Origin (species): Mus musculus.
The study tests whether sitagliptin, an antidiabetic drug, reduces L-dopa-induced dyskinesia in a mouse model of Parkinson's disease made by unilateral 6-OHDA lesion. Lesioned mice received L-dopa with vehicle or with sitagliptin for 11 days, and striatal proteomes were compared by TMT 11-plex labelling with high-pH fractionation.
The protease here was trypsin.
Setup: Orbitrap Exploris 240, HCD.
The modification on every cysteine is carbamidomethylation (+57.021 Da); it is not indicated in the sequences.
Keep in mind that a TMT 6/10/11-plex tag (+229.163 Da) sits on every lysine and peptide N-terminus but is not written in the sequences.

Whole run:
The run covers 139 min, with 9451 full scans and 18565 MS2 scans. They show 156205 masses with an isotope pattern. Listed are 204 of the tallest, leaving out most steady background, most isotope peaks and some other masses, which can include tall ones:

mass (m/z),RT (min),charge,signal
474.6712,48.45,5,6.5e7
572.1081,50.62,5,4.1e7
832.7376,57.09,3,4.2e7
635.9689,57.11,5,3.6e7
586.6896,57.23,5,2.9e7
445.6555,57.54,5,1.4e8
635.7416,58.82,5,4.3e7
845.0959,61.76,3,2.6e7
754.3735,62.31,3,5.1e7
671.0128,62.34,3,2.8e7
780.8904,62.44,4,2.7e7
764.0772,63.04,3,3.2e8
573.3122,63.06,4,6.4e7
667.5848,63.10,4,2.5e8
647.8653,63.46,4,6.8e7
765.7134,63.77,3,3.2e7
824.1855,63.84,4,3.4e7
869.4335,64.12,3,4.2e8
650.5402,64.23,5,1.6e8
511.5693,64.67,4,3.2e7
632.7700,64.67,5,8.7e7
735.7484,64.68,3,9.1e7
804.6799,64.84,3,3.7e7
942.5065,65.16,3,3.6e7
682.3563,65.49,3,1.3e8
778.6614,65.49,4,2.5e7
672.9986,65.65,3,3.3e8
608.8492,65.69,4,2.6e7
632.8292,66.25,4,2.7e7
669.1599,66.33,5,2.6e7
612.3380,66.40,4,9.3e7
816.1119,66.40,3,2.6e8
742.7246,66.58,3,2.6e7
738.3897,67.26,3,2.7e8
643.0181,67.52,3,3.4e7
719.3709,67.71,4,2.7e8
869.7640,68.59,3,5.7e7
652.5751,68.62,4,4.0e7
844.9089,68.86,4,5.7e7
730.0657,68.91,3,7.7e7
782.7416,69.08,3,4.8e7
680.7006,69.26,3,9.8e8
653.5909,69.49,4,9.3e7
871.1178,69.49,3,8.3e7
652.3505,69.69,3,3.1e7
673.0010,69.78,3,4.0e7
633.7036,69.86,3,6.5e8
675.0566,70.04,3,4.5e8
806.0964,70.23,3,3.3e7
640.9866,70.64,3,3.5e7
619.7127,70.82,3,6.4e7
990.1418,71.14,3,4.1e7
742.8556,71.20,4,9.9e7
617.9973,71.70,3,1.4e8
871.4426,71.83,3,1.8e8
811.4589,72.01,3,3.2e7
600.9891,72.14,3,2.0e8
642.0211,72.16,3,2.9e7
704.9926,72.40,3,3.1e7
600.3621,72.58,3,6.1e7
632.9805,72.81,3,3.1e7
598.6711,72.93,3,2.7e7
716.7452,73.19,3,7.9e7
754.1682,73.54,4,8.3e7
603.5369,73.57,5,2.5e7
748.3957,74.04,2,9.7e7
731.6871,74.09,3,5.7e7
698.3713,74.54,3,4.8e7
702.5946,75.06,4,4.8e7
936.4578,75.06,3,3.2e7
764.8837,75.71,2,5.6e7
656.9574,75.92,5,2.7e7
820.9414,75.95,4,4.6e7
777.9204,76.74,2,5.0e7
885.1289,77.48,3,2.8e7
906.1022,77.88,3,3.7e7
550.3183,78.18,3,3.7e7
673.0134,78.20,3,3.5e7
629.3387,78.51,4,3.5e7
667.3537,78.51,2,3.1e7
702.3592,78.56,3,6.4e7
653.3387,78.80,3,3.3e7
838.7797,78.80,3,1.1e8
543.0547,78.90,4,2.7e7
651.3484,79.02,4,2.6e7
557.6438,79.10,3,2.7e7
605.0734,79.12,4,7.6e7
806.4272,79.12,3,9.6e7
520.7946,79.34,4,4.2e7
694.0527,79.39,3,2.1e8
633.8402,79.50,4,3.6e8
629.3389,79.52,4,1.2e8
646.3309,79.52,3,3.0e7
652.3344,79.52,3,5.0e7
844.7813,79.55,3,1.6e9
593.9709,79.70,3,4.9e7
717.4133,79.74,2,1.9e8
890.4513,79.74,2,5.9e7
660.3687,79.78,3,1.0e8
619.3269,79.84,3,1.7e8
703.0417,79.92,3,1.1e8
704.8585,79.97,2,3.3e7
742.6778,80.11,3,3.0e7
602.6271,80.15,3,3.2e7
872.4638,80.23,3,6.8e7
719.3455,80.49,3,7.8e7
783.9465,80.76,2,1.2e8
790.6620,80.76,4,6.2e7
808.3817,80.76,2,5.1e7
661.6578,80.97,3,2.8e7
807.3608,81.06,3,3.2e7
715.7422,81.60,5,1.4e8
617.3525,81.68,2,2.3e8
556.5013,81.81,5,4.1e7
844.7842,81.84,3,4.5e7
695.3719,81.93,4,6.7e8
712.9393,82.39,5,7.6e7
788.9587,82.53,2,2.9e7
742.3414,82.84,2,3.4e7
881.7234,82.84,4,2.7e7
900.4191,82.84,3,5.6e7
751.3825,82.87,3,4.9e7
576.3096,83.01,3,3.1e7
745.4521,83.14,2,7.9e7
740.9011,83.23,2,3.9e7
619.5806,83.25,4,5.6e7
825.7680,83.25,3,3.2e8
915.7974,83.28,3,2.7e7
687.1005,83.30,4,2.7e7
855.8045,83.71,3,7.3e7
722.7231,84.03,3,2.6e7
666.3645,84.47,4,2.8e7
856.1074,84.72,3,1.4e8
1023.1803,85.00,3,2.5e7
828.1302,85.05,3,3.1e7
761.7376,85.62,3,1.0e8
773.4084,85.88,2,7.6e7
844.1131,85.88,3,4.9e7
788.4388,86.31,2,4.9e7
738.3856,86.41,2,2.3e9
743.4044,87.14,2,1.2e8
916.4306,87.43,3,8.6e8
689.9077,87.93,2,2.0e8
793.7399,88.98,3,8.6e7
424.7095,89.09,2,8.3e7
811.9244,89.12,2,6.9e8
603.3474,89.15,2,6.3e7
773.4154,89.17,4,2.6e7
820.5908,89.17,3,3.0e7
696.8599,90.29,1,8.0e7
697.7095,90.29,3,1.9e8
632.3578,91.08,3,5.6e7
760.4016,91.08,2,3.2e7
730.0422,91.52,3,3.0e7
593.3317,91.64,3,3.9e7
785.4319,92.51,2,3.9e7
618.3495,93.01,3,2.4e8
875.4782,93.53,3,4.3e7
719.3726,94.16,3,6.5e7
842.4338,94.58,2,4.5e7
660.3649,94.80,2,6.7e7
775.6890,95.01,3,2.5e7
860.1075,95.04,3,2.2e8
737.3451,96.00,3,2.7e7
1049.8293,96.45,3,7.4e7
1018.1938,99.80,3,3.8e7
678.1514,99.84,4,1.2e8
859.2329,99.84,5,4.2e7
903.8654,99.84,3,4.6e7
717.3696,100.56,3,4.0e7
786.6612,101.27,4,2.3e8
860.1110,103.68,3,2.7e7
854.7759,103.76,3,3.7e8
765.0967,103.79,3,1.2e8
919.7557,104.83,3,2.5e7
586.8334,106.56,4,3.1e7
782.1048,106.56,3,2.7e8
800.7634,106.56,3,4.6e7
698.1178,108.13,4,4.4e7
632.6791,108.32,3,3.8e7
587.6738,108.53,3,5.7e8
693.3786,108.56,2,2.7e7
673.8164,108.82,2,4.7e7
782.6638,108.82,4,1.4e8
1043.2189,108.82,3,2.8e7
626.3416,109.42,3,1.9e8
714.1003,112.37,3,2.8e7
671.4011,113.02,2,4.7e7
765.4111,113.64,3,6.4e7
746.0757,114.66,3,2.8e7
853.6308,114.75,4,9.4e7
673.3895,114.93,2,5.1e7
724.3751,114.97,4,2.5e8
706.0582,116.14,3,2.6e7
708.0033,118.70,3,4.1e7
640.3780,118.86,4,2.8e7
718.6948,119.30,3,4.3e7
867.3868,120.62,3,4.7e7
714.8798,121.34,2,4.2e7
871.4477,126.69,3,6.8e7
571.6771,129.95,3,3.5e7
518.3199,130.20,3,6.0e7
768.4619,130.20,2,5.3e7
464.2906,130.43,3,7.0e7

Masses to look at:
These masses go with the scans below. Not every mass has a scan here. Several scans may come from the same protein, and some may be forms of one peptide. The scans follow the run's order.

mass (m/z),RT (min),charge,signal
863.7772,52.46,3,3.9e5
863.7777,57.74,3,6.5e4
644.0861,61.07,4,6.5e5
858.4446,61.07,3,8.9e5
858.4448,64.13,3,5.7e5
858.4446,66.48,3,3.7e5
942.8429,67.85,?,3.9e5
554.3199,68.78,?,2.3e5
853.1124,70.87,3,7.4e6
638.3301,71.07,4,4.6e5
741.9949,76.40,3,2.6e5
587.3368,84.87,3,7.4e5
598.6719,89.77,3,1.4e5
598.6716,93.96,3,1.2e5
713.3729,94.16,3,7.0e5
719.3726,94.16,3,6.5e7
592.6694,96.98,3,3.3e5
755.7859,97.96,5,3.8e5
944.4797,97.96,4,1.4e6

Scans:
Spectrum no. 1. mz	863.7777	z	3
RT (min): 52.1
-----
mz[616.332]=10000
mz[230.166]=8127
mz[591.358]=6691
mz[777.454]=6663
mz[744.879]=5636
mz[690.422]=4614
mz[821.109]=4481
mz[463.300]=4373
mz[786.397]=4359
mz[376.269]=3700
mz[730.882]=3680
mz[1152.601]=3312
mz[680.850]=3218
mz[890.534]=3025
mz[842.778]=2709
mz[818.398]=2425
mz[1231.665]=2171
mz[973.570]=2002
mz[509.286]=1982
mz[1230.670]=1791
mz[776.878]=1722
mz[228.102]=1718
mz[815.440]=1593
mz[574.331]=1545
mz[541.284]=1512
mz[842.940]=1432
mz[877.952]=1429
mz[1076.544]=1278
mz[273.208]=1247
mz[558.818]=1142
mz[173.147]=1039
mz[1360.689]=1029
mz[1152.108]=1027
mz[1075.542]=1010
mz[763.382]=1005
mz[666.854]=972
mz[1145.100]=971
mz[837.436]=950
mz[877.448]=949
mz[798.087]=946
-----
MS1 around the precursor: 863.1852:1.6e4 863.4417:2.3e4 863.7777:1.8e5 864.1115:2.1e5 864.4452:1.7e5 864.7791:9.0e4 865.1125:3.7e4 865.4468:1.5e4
Proposed sequence: M[+15.9949]SMKEVDEQM[+15.9949]LSVQSK
Confidence: likely, 65%
Next best: MSM[+15.9949]KEVDEQM[+15.9949]LSVQSK, unlikely, 30%
Protein: Tubulin beta-4A chain (Tubb4a, Q9D6F9)
Peaks accounted for (best match):
376.269  y1
463.300  y2
591.358  y3
690.422  y4
777.454  y5
890.534  y6
541.284  b5 2+
776.878  b9 2+
574.331  y3-NH3
973.570  y7-CH4SO
1230.670  y9-CH4SO
1360.689  b8-CH4SO
230.166  intact tag
1231.665  y9-CH4SO isotope

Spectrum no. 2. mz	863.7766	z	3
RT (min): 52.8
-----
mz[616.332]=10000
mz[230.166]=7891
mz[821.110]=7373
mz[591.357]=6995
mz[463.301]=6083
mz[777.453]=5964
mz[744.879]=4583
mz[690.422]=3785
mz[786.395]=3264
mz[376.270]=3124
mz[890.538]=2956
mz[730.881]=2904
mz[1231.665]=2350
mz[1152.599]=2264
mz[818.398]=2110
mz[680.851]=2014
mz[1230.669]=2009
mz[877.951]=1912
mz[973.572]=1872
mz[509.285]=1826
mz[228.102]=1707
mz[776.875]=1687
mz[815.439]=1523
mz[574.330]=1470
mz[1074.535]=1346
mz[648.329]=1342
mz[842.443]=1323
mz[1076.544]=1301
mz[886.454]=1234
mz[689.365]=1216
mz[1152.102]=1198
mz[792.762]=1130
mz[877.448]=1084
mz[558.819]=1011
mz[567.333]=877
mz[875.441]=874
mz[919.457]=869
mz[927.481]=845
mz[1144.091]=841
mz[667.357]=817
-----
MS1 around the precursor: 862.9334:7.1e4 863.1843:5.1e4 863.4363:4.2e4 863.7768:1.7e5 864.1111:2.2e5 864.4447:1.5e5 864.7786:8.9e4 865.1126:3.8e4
Proposed sequence: M[+15.9949]SMKEVDEQM[+15.9949]LSVQSK
Confidence: likely, 65%
Next best: MSM[+15.9949]KEVDEQM[+15.9949]LSVQSK, unlikely, 25%
Protein: Tubulin beta-4A chain (Tubb4a, Q9D6F9)
Peaks accounted for (best match):
376.270  y1
463.301  y2
591.357  y3
690.422  y4
777.453  y5
890.538  y6
648.329  b7 2+
776.875  b9 2+
574.330  y3-NH3
973.572  y7-CH4SO
1230.669  y9-CH4SO
842.443  parent-CH4SO 3+
230.166  intact tag
1231.665  y9-CH4SO isotope

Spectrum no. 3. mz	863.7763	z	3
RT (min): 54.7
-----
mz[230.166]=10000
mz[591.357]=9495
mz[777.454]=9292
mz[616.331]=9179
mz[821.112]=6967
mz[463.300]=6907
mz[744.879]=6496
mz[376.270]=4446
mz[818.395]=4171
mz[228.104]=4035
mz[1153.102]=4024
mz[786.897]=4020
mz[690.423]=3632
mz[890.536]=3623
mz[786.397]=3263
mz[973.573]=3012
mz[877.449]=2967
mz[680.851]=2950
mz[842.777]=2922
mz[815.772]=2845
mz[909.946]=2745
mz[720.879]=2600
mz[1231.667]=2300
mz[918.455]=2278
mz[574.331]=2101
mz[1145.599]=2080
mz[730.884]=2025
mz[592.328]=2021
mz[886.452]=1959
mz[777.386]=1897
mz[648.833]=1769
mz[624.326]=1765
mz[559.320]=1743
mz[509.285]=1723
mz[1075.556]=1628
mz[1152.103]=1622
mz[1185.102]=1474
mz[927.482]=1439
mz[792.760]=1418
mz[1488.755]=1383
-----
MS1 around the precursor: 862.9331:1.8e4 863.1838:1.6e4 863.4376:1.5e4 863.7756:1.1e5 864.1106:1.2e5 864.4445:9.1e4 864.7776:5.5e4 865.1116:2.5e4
Proposed sequence: M[+15.9949]SM[+15.9949]KEVDEQMLSVQSK
Confidence: unlikely, 35%
Next best: M[+15.9949]SMKEVDEQM[+15.9949]LSVQSK, unlikely, 35%; MSM[+15.9949]KEVDEQM[+15.9949]LSVQSK, unlikely, 15%
Protein: Tubulin beta-4A chain (Tubb4a, Q9D6F9)
Peaks accounted for (best match):
376.270  y1
463.300  y2
591.357  y3
690.423  y4
777.454  y5
890.536  y6
574.331  y3-NH3
230.166  intact tag

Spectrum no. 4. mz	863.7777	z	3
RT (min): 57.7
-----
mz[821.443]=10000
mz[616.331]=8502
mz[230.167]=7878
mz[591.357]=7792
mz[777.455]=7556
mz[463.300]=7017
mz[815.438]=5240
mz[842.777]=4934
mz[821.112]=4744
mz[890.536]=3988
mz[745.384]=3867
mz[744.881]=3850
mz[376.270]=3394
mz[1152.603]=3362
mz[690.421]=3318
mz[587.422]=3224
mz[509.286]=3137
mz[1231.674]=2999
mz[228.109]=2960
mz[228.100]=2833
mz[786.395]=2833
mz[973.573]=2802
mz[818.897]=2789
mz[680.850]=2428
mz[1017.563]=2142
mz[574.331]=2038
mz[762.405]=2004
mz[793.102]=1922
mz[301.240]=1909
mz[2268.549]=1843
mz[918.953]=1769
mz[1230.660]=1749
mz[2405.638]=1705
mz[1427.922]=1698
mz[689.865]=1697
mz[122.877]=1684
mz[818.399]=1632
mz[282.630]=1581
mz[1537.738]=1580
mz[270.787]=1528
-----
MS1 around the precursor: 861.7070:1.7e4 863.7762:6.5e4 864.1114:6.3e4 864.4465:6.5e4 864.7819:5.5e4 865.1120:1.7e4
Proposed sequence: M[+15.9949]SM[+15.9949]KEVDEQMLSVQSK
Confidence: possible, 40%
Next best: M[+15.9949]SMKEVDEQM[+15.9949]LSVQSK, unlikely, 35%; MSM[+15.9949]KEVDEQM[+15.9949]LSVQSK, unlikely, 15%
Protein: Tubulin beta-4A chain (Tubb4a, Q9D6F9)
Peaks accounted for (best match):
376.270  y1
463.300  y2
591.357  y3
690.421  y4
777.455  y5
890.536  y6
574.331  y3-NH3
230.167  intact tag

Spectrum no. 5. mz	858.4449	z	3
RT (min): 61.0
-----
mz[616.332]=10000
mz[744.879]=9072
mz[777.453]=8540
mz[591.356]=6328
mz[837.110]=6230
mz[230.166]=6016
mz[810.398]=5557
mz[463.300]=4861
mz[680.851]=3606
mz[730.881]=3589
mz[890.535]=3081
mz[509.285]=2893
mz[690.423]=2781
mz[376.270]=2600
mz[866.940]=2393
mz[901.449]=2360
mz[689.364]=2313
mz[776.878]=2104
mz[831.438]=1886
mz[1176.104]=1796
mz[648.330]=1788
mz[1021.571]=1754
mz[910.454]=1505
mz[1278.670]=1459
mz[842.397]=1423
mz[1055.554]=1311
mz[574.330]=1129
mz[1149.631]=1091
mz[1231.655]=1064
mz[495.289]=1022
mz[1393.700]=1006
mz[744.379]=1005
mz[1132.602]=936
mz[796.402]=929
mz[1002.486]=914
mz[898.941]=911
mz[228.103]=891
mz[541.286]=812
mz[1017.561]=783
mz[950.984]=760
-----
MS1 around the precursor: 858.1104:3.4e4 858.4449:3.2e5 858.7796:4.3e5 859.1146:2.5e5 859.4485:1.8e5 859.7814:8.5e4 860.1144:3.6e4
Proposed sequence: M[+15.9949]SMKEVDEQMLSVQSK
Confidence: probable, 90%
Next best: MSM[+15.9949]KEVDEQMLSVQSK, unlikely, 10%
Protein: Tubulin beta-4A chain (Tubb4a, Q9D6F9)
Peaks accounted for (best match):
376.270  y1
463.300  y2
591.356  y3
690.423  y4
777.453  y5
890.535  y6
1021.571  y7
1149.631  y8
1278.670  y9
1393.700  y10
1055.554  y14 2+
541.286  b5 2+
648.330  b7 2+
776.878  b9 2+
842.397  b10 2+
898.941  b11 2+
574.330  y3-NH3
1132.602  y8-NH3
1017.561  b5-CH4SO
1231.655  b7-CH4SO
837.110  parent-CH4SO 3+
230.166  intact tag

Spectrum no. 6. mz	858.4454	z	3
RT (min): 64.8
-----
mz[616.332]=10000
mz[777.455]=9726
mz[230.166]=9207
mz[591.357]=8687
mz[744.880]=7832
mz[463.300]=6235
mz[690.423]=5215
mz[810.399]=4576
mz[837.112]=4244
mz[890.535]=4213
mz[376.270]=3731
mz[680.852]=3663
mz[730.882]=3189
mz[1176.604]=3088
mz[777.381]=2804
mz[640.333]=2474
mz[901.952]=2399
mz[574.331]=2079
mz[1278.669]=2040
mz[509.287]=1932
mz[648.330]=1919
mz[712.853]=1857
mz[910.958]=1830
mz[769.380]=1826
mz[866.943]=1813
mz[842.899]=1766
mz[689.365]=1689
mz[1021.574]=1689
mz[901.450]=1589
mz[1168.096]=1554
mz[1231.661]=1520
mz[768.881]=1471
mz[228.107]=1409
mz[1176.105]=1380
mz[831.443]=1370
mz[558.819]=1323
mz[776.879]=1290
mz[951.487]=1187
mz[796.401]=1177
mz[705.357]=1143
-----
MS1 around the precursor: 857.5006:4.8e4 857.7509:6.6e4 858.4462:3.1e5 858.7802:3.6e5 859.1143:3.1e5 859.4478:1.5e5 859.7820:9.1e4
The same precursor as scan 5, but 4 min later. The peaks in common include scan 5's y1, y2, y3, y4, y5, y6, y7 and y9.
Proposed sequence: M[+15.9949]SMKEVDEQMLSVQSK
Confidence: likely, 75%
Next best: MSM[+15.9949]KEVDEQMLSVQSK, unlikely, 25%
Protein: Tubulin beta-4A chain (Tubb4a, Q9D6F9)
Peaks accounted for (best match):
376.270  y1
463.300  y2
591.357  y3
690.423  y4
777.455  y5
890.535  y6
1021.574  y7
1278.669  y9
648.330  b7 2+
712.853  b8 2+
776.879  b9 2+
574.331  y3-NH3
1231.661  b7-CH4SO
837.112  parent-CH4SO 3+
230.166  intact tag

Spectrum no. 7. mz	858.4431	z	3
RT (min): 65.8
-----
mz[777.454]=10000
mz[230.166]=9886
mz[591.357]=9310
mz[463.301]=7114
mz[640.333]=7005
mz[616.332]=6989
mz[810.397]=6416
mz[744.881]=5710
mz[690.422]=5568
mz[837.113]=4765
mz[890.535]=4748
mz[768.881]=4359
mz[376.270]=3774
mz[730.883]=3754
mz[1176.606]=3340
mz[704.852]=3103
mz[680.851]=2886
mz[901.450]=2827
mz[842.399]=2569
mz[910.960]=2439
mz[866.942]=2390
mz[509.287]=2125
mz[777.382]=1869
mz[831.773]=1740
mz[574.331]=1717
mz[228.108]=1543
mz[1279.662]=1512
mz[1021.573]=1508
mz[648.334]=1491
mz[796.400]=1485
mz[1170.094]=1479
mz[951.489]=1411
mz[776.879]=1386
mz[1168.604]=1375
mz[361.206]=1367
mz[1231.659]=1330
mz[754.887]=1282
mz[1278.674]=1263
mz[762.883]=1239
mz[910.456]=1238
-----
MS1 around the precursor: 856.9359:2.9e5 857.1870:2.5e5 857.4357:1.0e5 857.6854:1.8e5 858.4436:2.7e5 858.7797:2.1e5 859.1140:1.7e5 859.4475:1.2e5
The same precursor as scan 5, but 5 min later. A modification may sit on another residue here, which would move the fragments between the two sites. Recurring here: scan 5's b10 2+, y1, y2, y3, y4, y5 and y6.
Proposed sequence: MSMKEVDEQM[+15.9949]LSVQSK
Confidence: probable, 90%
Next best: MSM[+15.9949]KEVDEQMLSVQSK, unlikely, 5%
Protein: Tubulin beta-4A chain (Tubb4a, Q9D6F9)
Peaks accounted for (best match):
376.270  y1
463.301  y2
591.357  y3
690.422  y4
777.454  y5
890.535  y6
754.887  y11 2+
361.206  b1
1279.662  b7
640.333  b7 2+
704.852  b8 2+
768.881  b9 2+
842.399  b10 2+
574.331  y3-NH3
810.397  y12-H2O 2+
837.113  parent-CH4SO 3+
230.166  intact tag

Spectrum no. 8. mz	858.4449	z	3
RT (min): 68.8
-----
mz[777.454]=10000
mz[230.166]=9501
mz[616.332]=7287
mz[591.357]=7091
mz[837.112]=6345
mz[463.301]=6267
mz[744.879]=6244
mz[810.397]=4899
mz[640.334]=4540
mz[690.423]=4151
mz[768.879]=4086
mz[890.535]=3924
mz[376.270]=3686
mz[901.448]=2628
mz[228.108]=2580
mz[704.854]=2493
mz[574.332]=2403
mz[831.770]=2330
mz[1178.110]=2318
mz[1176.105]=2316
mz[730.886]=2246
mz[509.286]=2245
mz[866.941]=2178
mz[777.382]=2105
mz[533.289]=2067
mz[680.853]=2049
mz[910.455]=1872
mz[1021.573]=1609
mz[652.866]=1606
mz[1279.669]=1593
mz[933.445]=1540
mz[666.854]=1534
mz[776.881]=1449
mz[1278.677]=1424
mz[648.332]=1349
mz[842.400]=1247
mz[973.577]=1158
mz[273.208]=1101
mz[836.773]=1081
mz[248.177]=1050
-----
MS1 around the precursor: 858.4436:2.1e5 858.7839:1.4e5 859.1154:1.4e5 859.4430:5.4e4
Same precursor as scan 5, but 8 min later. A modification may sit on another residue here, which would move the fragments between the two sites. Recurring here: that scan's b10 2+, y1, y2, y3, y4, y5 and y6.
Proposed sequence: MSMKEVDEQM[+15.9949]LSVQSK
Confidence: probable, 95%
Protein: Tubulin beta-4A chain (Tubb4a, Q9D6F9)
Peaks accounted for:
376.270  y1
463.301  y2
591.357  y3
690.423  y4
777.454  y5
890.535  y6
533.289  b5 2+
1279.669  b7
640.334  b7 2+
704.854  b8 2+
768.879  b9 2+
842.400  b10 2+
574.332  y3-NH3
973.577  y7-CH4SO
810.397  y12-H2O 2+
933.445  b12-H2O 2+
837.112  parent-CH4SO 3+
230.166  intact tag

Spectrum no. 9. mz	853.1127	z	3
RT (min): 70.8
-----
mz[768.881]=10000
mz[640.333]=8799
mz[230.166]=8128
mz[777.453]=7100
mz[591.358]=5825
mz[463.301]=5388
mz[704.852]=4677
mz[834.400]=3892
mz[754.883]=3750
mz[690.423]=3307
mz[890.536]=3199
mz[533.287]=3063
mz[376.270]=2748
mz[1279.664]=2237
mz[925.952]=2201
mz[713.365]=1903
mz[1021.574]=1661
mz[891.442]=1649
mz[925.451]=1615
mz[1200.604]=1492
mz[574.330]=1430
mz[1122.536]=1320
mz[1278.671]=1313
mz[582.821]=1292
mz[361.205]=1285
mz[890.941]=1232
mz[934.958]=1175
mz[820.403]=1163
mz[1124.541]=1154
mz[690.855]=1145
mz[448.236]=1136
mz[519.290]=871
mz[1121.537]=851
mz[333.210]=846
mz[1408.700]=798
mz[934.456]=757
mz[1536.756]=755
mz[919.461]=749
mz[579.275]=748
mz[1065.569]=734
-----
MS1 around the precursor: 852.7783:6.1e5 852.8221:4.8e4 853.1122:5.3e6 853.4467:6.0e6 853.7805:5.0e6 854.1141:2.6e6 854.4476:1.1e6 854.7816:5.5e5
Compared with scan 7, the neutral mass is about 15.99 Da lighter. Recurring here: that scan's b8 2+, b9 2+, y1, y2, y3, y4, y5 and y6. Moved by the same mass, divided by the ion's charge: scan 7's b10 2+ to 834.400.
Proposed sequence: MSMKEVDEQMLSVQSK
Confidence: confident, 99%
Protein: Tubulin beta-4A chain (Tubb4a, Q9D6F9)
Peaks accounted for:
376.270  y1
463.301  y2
591.358  y3
690.423  y4
777.453  y5
890.536  y6
1021.574  y7
1278.671  y9
361.205  b1
448.236  b2
579.275  b3
1065.569  b5
533.287  b5 2+
582.821  b6 2+
1279.664  b7
640.333  b7 2+
1408.700  b8
704.852  b8 2+
1536.756  b9
768.881  b9 2+
834.400  b10 2+
890.941  b11 2+
934.456  b12 2+
574.330  y3-NH3
925.451  b12-H2O 2+
925.952  b12-NH3 2+
333.210  a1
230.166  intact tag
891.442  b11 2+ isotope
934.958  b12 2+ isotope

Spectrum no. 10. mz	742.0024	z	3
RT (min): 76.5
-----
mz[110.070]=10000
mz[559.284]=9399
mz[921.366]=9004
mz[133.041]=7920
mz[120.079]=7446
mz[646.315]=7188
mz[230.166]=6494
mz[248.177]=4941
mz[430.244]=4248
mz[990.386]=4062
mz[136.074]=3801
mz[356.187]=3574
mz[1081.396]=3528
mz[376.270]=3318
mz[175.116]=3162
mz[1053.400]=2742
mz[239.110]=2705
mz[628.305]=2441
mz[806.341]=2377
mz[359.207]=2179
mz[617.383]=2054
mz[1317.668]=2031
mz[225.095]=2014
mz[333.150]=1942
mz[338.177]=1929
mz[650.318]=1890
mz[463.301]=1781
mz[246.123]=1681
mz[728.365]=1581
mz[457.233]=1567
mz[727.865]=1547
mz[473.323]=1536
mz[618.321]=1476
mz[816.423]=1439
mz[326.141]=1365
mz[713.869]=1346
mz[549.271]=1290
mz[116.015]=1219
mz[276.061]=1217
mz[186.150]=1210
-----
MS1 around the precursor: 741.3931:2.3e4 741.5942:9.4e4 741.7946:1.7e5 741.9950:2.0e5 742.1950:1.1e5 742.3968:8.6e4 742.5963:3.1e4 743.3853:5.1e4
Proposed sequence: EAESCDCLQGFQLTHSL
Confidence: confident, 99%
Protein: Tubulin beta-4A chain (Tubb4a, Q9D6F9) (or a close relative)
Peaks accounted for:
356.187  y3
457.233  y4
359.207  b1
430.244  b2
559.284  b3
646.315  b4
806.341  b5
921.366  b6
1081.396  b7
338.177  y3-H2O
628.305  b4-H2O
618.321  a4
1053.400  a7
225.095  int HS
239.110  int TH
276.061  int CD
326.141  int THS
333.150  int QGF
110.070  imm H
120.079  imm F
133.041  imm C(cam)
230.166  intact tag

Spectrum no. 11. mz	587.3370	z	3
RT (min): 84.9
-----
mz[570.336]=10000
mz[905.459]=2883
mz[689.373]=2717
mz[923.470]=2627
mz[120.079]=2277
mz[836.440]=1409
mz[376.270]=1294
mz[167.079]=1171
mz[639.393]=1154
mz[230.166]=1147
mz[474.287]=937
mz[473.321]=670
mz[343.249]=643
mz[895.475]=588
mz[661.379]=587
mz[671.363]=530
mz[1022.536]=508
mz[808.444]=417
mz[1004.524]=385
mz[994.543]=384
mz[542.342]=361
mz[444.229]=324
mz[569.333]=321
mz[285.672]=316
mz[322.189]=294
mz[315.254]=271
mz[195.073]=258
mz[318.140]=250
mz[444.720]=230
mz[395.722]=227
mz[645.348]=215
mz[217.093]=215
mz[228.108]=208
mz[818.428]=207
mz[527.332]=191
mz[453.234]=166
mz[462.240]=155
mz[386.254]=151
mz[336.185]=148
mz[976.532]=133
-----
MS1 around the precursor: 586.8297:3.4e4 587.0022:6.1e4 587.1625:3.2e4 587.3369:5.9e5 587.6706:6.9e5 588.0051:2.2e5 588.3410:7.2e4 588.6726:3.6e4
Proposed sequence: IMNTFSVVPS[-18.0106]PK
Confidence: probable, 90%
Protein: Tubulin beta-4A chain (Tubb4a, Q9D6F9) (or a close relative)
Peaks accounted for:
376.270  y1
473.321  y2
542.342  y3
639.393  y4
343.249  b1
474.287  b2
689.373  b4
836.440  b5
923.470  b6
1022.536  b7
671.363  b4-H2O
818.428  b5-H2O
905.459  b6-H2O
1004.524  b7-H2O
315.254  a1
661.379  a4
808.444  a5
895.475  a6
994.543  a7
167.079  int PS[-18.0106]
120.079  imm F
230.166  intact tag

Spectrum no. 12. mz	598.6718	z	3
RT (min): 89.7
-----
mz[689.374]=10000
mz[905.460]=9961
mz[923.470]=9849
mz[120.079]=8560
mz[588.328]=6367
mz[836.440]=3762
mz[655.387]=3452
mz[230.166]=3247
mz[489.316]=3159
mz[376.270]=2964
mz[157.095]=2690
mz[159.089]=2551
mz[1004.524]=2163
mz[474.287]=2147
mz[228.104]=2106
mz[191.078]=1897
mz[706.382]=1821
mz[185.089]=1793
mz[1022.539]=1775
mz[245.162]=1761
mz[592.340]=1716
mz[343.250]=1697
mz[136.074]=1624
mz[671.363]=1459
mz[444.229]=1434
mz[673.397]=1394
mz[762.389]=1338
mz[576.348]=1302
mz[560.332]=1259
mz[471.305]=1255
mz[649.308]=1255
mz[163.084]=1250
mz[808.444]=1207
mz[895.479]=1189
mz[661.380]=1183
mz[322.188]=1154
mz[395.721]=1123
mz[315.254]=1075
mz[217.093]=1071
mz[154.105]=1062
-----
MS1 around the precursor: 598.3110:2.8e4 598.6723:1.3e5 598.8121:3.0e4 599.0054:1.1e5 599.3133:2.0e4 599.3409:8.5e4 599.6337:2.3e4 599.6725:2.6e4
Compared with scan 11, the neutral mass is about 34.00 Da heavier. Recurring here: scan 11's b1, b2, b4, b5, b6, b7 and y1. Moved by the same mass: scan 11's y3 to 576.348, y4 to 673.397.
Proposed sequence: IMNTFSVVPSP[+15.9949]K
Confidence: probable, 90%
Protein: Tubulin beta-4A chain (Tubb4a, Q9D6F9) (or a close relative)
Peaks accounted for:
376.270  y1
489.316  y2
245.162  y2 2+
576.348  y3
673.397  y4
343.250  b1
474.287  b2
588.328  b3
689.374  b4
836.440  b5
923.470  b6
1022.539  b7
471.305  y2-H2O
655.387  y4-H2O
671.363  b4-H2O
905.460  b6-H2O
1004.524  b7-H2O
315.254  a1
560.332  a3
661.380  a4
808.444  a5
895.479  a6
157.095  int PS-CO
185.089  int PS
120.079  imm F
230.166  intact tag

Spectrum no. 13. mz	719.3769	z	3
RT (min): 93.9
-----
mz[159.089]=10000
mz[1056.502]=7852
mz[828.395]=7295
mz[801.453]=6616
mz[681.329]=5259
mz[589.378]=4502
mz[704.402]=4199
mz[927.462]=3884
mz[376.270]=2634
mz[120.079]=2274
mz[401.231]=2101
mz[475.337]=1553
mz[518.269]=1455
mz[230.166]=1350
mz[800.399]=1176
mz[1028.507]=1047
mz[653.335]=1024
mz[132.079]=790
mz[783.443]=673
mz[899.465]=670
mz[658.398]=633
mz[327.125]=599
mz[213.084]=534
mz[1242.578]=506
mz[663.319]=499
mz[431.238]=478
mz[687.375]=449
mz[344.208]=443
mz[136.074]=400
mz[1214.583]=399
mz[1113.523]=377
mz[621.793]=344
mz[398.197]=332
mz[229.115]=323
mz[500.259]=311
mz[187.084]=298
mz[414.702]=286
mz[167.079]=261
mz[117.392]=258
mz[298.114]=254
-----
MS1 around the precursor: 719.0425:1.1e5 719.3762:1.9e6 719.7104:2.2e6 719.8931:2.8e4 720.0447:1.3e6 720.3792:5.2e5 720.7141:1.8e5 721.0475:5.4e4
Proposed sequence: NSSYFVEWIPN[+0.9840]NVK
Confidence: confident, 98%
Protein: Tubulin beta-4A chain (Tubb4a, Q9D6F9) (or a close relative)
Peaks accounted for:
376.270  y1
475.337  y2
589.378  y3
704.402  y4
801.453  y5
401.231  y5 2+
344.208  b1
431.238  b2
518.269  b3
681.329  b4
828.395  b5
927.462  b6
1056.502  b7
1242.578  b8
687.375  y4-NH3
500.259  b3-H2O
663.319  b4-H2O
653.335  a4
800.399  a5
899.465  a6
1028.507  a7
1214.583  a8
213.084  int PN[+0.9840]
229.115  int VE
327.125  int PN[+0.9840]N
120.079  imm F
136.074  imm Y
159.089  imm W
230.166  intact tag

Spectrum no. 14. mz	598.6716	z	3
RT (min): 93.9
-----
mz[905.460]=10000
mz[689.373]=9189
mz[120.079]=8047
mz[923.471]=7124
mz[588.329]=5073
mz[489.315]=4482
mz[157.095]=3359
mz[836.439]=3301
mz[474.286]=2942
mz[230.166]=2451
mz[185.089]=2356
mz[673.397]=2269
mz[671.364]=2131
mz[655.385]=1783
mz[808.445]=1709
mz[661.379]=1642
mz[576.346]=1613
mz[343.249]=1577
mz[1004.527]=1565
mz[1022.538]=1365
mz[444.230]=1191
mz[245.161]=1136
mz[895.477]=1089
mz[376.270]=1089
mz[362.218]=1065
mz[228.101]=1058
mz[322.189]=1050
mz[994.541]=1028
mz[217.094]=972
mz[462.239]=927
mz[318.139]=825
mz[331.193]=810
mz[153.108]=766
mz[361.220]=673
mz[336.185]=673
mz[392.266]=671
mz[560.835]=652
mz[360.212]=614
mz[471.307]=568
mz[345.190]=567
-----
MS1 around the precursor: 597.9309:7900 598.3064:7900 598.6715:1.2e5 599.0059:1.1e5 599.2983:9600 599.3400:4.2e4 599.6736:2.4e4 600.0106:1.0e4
Same precursor as scan 12, but 4 min later. Recurring here: that scan's b5, b6, b7, y1, y2, y2 2+, y3 and y4.
Proposed sequence: IMNTFSVVPSP[+15.9949]K
Confidence: probable, 90%
Protein: Tubulin beta-4A chain (Tubb4a, Q9D6F9) (or a close relative)
Peaks accounted for:
376.270  y1
489.315  y2
245.161  y2 2+
576.346  y3
673.397  y4
343.249  b1
474.286  b2
588.329  b3
689.373  b4
836.439  b5
923.471  b6
1022.538  b7
471.307  y2-H2O
655.385  y4-H2O
671.364  b4-H2O
905.460  b6-H2O
1004.527  b7-H2O
661.379  a4
808.445  a5
895.477  a6
994.541  a7
157.095  int PS-CO
185.089  int PS
120.079  imm F
230.166  intact tag

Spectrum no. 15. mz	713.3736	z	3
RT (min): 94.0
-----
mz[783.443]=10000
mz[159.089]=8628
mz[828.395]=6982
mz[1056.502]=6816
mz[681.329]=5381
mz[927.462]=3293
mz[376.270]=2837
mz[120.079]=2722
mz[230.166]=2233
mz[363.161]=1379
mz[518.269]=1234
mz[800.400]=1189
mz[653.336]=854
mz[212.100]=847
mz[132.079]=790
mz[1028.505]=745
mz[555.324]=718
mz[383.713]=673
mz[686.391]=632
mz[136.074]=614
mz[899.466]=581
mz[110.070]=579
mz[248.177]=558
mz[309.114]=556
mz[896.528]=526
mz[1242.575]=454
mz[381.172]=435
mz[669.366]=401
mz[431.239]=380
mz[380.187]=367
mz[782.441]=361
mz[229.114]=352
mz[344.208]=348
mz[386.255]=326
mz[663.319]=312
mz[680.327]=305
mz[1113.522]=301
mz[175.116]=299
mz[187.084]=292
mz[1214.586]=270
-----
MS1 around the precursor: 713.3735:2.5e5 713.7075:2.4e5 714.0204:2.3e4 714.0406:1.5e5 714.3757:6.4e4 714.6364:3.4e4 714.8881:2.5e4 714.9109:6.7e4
Relative to scan 13, the neutral mass is about 18.01 Da lighter. The peaks in common include scan 13's b2, b3, b4, b5, b6, b7, b8 and y1. Moved by the same mass: scan 13's y4 to 686.391, y5 to 783.443.
Proposed sequence: NSSYFVEWIPNN[-17.0265]VK
Confidence: likely, 65%
Next best: NSSYFVEWIPN[-17.0265]NVK, unlikely, 5%
Protein: Tubulin beta-4A chain (Tubb4a, Q9D6F9) (or a close relative), if the peptide is right
Peaks accounted for (best match):
376.270  y1
686.391  y4
783.443  y5
896.528  y6
344.208  b1
431.239  b2
518.269  b3
681.329  b4
828.395  b5
927.462  b6
1056.502  b7
1242.575  b8
555.324  y3-NH3
669.366  y4-NH3
383.713  y5-NH3 2+
663.319  b4-H2O
653.336  a4
800.400  a5
899.466  a6
1028.505  a7
1214.586  a8
212.100  int PN
229.114  int VE
309.114  int PNN[-17.0265]
120.079  imm F
136.074  imm Y
159.089  imm W
230.166  intact tag

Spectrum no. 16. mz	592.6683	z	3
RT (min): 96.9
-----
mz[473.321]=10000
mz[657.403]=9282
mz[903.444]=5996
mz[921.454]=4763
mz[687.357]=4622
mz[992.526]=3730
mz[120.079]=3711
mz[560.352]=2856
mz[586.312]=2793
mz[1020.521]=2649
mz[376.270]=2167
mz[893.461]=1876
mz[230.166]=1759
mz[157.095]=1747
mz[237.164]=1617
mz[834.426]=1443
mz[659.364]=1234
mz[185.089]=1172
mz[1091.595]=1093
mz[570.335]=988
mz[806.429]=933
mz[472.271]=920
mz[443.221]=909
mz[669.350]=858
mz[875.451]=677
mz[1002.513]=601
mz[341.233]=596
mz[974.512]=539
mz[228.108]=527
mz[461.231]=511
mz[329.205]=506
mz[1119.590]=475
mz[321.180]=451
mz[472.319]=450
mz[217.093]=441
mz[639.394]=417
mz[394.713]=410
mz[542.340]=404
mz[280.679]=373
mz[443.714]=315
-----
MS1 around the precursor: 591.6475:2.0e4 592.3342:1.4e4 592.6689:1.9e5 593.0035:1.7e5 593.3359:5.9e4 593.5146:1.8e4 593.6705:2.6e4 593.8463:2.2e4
Proposed sequence: unassigned

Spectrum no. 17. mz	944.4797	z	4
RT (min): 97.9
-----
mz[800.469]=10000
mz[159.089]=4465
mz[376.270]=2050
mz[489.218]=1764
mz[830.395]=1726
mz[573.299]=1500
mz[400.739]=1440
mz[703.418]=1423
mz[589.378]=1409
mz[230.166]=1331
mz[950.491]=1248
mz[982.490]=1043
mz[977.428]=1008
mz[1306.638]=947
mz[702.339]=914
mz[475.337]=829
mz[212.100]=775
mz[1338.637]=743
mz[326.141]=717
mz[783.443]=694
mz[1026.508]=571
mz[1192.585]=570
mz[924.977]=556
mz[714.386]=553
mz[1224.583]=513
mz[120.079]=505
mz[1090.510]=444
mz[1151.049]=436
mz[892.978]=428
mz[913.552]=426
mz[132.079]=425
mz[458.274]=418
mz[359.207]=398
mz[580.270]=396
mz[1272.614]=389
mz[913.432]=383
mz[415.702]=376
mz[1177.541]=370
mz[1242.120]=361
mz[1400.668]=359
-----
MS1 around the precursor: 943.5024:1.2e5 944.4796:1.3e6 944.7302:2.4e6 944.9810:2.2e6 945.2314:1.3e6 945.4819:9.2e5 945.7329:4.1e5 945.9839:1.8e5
Against scan 13, the neutral mass is about 1618.78 Da heavier. Recurring here: scan 13's y1, y2 and y3.
Proposed sequence: EVDEQM[+15.9949]LSVQSKN[+0.9840]SSYFVEWIPNNVK
Confidence: probable, 95%
Protein: Tubulin beta-4A chain (Tubb4a, Q9D6F9)
Peaks accounted for:
376.270  y1
475.337  y2
589.378  y3
703.418  y4
800.469  y5
400.739  y5 2+
913.552  y6
359.207  b1
458.274  b2
573.299  b3
702.339  b4
830.395  b5
977.428  b6
1090.510  b7
1177.541  b8
924.977  b12 2+
982.490  b13 2+
1151.049  b16 2+
1224.583  b17 2+
1338.637  b19 2+
783.443  y5-NH3
913.432  b6-CH4SO
1026.508  b7-CH4SO
212.100  int PN
326.141  int PNN
120.079  imm F
159.089  imm W
230.166  intact tag

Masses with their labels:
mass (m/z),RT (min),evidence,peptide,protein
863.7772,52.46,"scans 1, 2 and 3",M[+15.9949]SMKEVDEQM[+15.9949]LSVQSK (site uncertain),Tubb4a
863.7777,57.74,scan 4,M[+15.9949]SM[+15.9949]KEVDEQMLSVQSK (site uncertain),Tubb4a
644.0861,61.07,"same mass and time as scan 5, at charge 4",M[+15.9949]SMKEVDEQMLSVQSK (site uncertain),Tubb4a
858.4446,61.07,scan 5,M[+15.9949]SMKEVDEQMLSVQSK (site uncertain),Tubb4a
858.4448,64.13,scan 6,M[+15.9949]SMKEVDEQMLSVQSK (site uncertain),Tubb4a
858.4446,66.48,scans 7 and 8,MSMKEVDEQM[+15.9949]LSVQSK,Tubb4a
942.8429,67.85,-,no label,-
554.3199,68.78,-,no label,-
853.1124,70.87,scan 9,MSMKEVDEQMLSVQSK,Tubb4a
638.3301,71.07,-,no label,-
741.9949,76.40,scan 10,EAESCDCLQGFQLTHSL,Tubb4a (or a close relative)
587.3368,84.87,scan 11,IMNTFSVVPS[-18.0106]PK,Tubb4a (or a close relative)
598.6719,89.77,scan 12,IMNTFSVVPSP[+15.9949]K,Tubb4a (or a close relative)
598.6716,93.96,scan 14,IMNTFSVVPSP[+15.9949]K,Tubb4a (or a close relative)
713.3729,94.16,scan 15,NSSYFVEWIPNN[-17.0265]VK (uncertain),"Tubb4a (or a close relative), if the peptide is right"
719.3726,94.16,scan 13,NSSYFVEWIPN[+0.9840]NVK,Tubb4a (or a close relative)
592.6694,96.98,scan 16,no label,-
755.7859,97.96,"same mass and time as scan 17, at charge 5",EVDEQM[+15.9949]LSVQSKN[+0.9840]SSYFVEWIPNNVK,Tubb4a
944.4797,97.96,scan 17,EVDEQM[+15.9949]LSVQSKN[+0.9840]SSYFVEWIPNNVK,Tubb4a

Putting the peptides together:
- Scans 1, 2, 3, 4, 5, 6, 7, 8, 9, 10, 11, 12, 13, 14 and 17: 5 peptides of Tubulin beta-4A chain (Tubb4a, Q9D6F9). These scans cover residues 123-139, 163-174 and 321-350 of its 444 residues. 3 of the peptides could also come from a close relative. Scan 15 may belong here too.